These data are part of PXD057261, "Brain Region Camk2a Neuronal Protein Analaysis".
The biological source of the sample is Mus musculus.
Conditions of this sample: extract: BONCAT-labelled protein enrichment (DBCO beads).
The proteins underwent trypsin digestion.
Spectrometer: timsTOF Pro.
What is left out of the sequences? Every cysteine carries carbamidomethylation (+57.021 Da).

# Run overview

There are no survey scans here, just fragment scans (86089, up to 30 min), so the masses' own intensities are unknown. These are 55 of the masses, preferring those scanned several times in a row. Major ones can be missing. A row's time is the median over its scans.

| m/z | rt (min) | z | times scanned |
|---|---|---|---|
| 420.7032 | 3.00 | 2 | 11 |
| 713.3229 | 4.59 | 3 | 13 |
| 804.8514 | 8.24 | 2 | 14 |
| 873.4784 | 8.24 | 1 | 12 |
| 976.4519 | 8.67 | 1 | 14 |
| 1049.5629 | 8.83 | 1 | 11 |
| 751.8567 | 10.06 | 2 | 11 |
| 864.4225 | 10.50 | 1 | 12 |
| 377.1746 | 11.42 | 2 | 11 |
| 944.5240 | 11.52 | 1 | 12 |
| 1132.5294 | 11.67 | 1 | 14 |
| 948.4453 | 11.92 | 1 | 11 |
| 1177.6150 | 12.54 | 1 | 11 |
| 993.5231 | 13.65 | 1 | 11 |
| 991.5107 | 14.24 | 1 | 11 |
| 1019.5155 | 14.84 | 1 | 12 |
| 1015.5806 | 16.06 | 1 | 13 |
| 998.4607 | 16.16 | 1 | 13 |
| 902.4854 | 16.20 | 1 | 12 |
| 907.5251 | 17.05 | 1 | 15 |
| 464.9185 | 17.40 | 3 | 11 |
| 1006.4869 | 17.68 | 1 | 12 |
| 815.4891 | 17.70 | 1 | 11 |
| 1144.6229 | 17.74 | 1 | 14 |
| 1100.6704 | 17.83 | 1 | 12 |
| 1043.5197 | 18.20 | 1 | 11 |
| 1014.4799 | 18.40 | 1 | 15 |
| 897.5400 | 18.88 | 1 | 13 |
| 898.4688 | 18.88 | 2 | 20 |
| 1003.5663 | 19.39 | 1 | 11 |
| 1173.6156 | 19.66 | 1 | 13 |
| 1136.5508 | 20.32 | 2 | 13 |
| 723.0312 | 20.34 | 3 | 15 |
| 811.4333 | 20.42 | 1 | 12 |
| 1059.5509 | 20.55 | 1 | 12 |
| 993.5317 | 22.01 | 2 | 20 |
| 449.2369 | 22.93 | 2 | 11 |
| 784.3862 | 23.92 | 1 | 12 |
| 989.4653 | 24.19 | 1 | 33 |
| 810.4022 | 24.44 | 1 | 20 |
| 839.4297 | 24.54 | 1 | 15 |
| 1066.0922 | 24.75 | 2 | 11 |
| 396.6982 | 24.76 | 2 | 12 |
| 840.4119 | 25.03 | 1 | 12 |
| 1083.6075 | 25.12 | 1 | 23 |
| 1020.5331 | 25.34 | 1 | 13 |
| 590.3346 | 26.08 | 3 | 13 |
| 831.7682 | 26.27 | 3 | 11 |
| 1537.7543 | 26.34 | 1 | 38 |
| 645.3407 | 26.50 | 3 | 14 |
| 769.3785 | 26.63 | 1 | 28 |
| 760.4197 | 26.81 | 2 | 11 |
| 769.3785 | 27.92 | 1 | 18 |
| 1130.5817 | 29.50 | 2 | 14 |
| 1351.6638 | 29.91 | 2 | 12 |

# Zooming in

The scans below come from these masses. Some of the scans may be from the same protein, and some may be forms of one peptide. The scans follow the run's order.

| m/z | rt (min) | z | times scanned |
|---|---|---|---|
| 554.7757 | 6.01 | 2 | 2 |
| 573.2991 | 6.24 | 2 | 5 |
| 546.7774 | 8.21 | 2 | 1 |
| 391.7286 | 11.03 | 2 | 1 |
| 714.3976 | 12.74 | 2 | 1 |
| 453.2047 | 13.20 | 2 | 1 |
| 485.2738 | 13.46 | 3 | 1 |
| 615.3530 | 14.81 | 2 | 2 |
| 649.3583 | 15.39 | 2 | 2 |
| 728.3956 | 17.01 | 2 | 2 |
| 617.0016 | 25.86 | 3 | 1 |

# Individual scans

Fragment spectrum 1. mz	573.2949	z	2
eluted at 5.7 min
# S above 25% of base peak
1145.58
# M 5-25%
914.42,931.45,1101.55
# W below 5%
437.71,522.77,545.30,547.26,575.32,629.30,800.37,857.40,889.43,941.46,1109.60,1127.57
Peak identities: 437.71 y11 2+; 931.45 y12; 522.77 y13 2+; 629.30 y7-NH3; 800.37 y10-NH3; 857.40 y11-NH3; 914.42 y12-NH3; 1145.58 parent
Leading candidate: TLGGGGGGGSGGRR, 60%
Protein: SRC kinase signaling inhibitor 1 (Srcin1, Q9QWI6), if the peptide is right

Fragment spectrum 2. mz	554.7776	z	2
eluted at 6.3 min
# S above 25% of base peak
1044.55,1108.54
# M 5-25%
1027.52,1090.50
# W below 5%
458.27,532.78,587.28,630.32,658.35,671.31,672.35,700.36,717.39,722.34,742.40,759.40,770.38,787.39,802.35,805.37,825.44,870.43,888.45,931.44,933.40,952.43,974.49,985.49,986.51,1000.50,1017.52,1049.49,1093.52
Peak identities: 722.34 y6; 952.43 y8; 587.28 b5; 700.36 b6; 787.39 b7; 458.27 y4-CH4SO; 770.38 b7-NH3; 870.43 b8-CH4SO; 1108.54 parent
Leading candidate: RTEAELSM[+15.9949]R, 90%
Protein: a variant or close relative of SRC kinase signaling inhibitor 1 (Srcin1, Q9QWI6)

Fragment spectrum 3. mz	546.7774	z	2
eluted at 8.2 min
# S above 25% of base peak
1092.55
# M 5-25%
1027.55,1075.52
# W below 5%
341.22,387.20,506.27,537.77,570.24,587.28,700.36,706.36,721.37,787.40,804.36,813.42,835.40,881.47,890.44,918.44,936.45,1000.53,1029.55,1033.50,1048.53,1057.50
Compared with scan 2, the neutral mass is about 16.00 Da lighter. Shared peaks include scan 2's b5, b6 and b7. Moved by the same mass: scan 2's y8 to 936.45.
Peak identities: 506.27 y4; 706.36 y6; 835.40 y7; 936.45 y8; 387.20 b3; 587.28 b5; 700.36 b6; 787.40 b7; 918.44 b8; 570.24 b5-NH3; 890.44 a8; 537.77 parent-H2O 2+; 1092.55 parent
Leading candidate: RTEAELSMR, 90%
Protein: a variant or close relative of SRC kinase signaling inhibitor 1 (Srcin1, Q9QWI6)

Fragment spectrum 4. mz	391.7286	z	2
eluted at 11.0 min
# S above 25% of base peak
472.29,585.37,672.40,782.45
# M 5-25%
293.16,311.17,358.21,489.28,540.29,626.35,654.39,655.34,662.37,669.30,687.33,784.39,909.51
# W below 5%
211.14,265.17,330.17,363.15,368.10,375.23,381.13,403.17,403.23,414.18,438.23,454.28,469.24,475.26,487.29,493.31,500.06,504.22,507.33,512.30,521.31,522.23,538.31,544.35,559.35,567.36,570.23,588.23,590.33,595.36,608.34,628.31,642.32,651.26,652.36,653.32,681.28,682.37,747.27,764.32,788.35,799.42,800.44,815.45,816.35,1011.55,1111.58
Peak identities: 375.23 y3; 472.29 y4; 585.37 y5; 654.39 y6; 311.17 b3; 521.31 b5; 608.34 b6; 358.21 y3-NH3; 454.28 y4-H2O; 567.36 y5-H2O; 293.16 b3-H2O; 590.33 b6-H2O; 493.31 a5; 782.45 parent; 211.14 LP internal
Leading candidate: QS[-18.0106]LPLSR, 65%
Protein: SRC kinase signaling inhibitor 1 (Srcin1, Q9QWI6), if the peptide is right

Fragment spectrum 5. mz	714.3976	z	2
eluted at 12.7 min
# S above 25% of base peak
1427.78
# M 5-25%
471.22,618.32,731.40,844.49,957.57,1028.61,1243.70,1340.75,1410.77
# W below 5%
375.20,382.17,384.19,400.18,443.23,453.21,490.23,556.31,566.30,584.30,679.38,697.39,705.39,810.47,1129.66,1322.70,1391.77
Peak identities: 375.20 y3; 490.23 y4; 618.32 y5; 731.40 y6; 844.49 y7; 957.57 y8; 1028.61 y9; 1129.66 y10; 1243.70 y11; 1340.75 y12; 400.18 b4; 471.22 b5; 584.30 b6; 697.39 b7; 810.47 b8; 382.17 b4-H2O; 453.21 b5-H2O; 566.30 b6-H2O; 679.38 b7-H2O; 443.23 a5; 556.31 a6; 705.39 parent-H2O 2+; 1427.78 parent; 384.19 PNTA internal
Leading candidate: SPNTAILIKDEAR, 99%
Protein: SRC kinase signaling inhibitor 1 (Srcin1, Q9QWI6)

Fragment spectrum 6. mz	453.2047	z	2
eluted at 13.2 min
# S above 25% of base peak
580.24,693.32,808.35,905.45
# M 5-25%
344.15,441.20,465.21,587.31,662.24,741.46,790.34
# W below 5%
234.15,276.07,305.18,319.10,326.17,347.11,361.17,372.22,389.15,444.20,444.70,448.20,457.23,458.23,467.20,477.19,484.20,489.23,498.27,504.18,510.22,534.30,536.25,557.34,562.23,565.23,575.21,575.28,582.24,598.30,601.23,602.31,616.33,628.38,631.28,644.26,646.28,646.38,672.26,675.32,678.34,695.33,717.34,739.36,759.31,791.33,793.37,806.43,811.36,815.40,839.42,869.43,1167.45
Peak identities: 234.15 y2; 305.18 y3; 465.21 y4; 580.24 y5; 693.32 y6; 808.35 y7; 326.17 b3; 441.20 b4; 601.23 b5; 672.26 b6; 759.31 b7; 562.23 y5-H2O; 675.32 y6-H2O; 790.34 y7-H2O; 791.33 y7-NH3; 444.20 parent-H2O 2+; 444.70 parent-NH3 2+; 276.07 DC internal; 389.15 LDC internal; 504.18 DLDC internal
Leading candidate: PDLDCASK, 99%
Protein: SRC kinase signaling inhibitor 1 (Srcin1, Q9QWI6)

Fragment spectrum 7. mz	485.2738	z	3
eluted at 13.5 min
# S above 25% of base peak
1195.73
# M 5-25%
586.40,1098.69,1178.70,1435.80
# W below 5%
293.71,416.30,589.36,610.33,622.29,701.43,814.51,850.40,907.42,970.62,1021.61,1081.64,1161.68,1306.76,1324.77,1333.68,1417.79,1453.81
Peak identities: 416.30 y3; 586.40 y5; 293.71 y5 2+; 701.43 y6; 814.51 y7; 970.62 y8; 1195.73 y10; 1324.77 y11; 1081.64 y9-NH3; 1178.70 y10-NH3; 589.36 y10-H2O 2+; 1306.76 y11-H2O; 622.29 b5-H2O; 850.40 b7-H2O; 907.42 b8-H2O; 1453.81 parent; 610.33 PQRLD internal
Leading candidate: EEPQRLDGLLKR, 99%
Protein: SRC kinase signaling inhibitor 1 (Srcin1, Q9QWI6)

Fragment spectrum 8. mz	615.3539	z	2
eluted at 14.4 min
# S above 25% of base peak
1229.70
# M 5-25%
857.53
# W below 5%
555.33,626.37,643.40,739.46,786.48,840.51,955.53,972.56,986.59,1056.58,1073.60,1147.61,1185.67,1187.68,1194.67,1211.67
Peak identities: 643.40 y5; 857.53 y7; 972.56 y8; 1073.60 y9; 555.33 y4-NH3; 626.37 y5-NH3; 739.46 y6-NH3; 840.51 y7-NH3; 955.53 y8-NH3; 1056.58 y9-NH3; 1229.70 parent
Leading candidate: GVTDTLAQIRR, 90%
Protein: SRC kinase signaling inhibitor 1 (Srcin1, Q9QWI6)

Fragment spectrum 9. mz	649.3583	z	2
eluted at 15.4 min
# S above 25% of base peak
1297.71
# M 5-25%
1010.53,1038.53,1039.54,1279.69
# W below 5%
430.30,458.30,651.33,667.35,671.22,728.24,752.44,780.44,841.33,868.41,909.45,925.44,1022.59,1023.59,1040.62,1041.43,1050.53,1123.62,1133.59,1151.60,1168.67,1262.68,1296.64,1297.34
Peak identities: 430.30 y4; 1168.67 y10; 868.41 b7; 925.44 b8; 1038.53 b9; 1151.60 b10; 1022.59 y9-NH3; 1133.59 b10-H2O; 1010.53 a9; 1297.71 parent; 1023.59 y9-NH3 13C
Leading candidate: EEPQRLDGLLK, 90%
Protein: SRC kinase signaling inhibitor 1 (Srcin1, Q9QWI6)

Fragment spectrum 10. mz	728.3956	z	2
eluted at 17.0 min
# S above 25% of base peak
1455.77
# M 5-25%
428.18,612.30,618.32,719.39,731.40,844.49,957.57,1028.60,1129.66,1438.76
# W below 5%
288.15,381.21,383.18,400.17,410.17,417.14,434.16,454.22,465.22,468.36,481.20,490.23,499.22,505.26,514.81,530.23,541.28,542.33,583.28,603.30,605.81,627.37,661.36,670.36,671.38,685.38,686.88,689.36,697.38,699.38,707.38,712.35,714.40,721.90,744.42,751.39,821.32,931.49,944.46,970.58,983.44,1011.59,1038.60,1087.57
Compared with scan 5, the neutral mass is about 28.00 Da heavier. The peaks in common include scan 5's y4, y5, y6, y7, y8, y9 and y10. Moved by the same mass: scan 5's b4 to 428.18, b5 to 499.22, b6 to 612.30.
Peak identities: 490.23 y4; 618.32 y5; 731.40 y6; 844.49 y7; 957.57 y8; 1028.60 y9; 514.81 y9 2+; 1129.66 y10; 428.18 b4; 499.22 b5; 612.30 b6; 605.81 b11 2+; 1011.59 y9-NH3; 410.17 b4-H2O; 481.20 b5-H2O; 707.38 b7-H2O; 719.39 parent-H2O 2+; 1455.77 parent
Leading candidate: [+27.9949]-SPNTAILIKDEAR, 80%
Protein: SRC kinase signaling inhibitor 1 (Srcin1, Q9QWI6), if the peptide is right

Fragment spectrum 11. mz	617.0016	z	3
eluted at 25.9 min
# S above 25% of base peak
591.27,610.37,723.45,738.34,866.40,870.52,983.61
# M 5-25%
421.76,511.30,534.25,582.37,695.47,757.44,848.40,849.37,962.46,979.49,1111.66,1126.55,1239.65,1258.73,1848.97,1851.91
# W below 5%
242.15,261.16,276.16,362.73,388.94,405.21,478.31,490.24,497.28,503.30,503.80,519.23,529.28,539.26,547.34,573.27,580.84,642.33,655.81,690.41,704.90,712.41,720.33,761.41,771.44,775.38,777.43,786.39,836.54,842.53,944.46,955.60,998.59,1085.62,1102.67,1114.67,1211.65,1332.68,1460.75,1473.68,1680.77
Peak identities: 405.21 y3; 534.25 y4; 591.27 y5; 738.34 y6; 866.40 y7; 979.49 y8; 490.24 y8 2+; 1126.55 y9; 511.30 b5; 610.37 b6; 723.45 b7; 870.52 b8; 983.61 b9; 1111.66 b10; 1258.73 b11; 573.27 y5-H2O; 720.33 y6-H2O; 849.37 y7-NH3; 962.46 y8-NH3; 547.34 b10-H2O 2+; 582.37 a6; 842.53 a8; 955.60 a9; 242.15 LQ internal; 261.16 LF internal
Leading candidate: LRSPGVLFLQFGEETR, 99%
Protein: SRC kinase signaling inhibitor 1 (Srcin1, Q9QWI6)

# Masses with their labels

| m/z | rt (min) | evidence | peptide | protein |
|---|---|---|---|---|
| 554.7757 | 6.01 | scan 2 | RTEAELSM[+15.9949]R | a variant or close relative of Srcin1 |
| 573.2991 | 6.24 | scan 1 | TLGGGGGGGSGGRR (uncertain) | Srcin1, if the peptide is right |
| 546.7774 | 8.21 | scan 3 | RTEAELSMR | a variant or close relative of Srcin1 |
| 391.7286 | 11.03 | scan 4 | QS[-18.0106]LPLSR (uncertain) | Srcin1, if the peptide is right |
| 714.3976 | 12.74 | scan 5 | SPNTAILIKDEAR | Srcin1 |
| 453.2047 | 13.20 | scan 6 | PDLDCASK | Srcin1 |
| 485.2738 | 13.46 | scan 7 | EEPQRLDGLLKR | Srcin1 |
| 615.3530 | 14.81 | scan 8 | GVTDTLAQIRR | Srcin1 |
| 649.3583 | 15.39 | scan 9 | EEPQRLDGLLK | Srcin1 |
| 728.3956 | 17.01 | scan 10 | [+27.9949]-SPNTAILIKDEAR (uncertain) | Srcin1, if the peptide is right |
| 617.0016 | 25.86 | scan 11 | LRSPGVLFLQFGEETR | Srcin1 |

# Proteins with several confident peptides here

- Scans 2, 3, 5, 6, 7, 8, 9 and 11: 7 peptides of SRC kinase signaling inhibitor 1 (Srcin1, Q9QWI6) or of its close relatives. Scans 1, 4 and 10 may belong here too.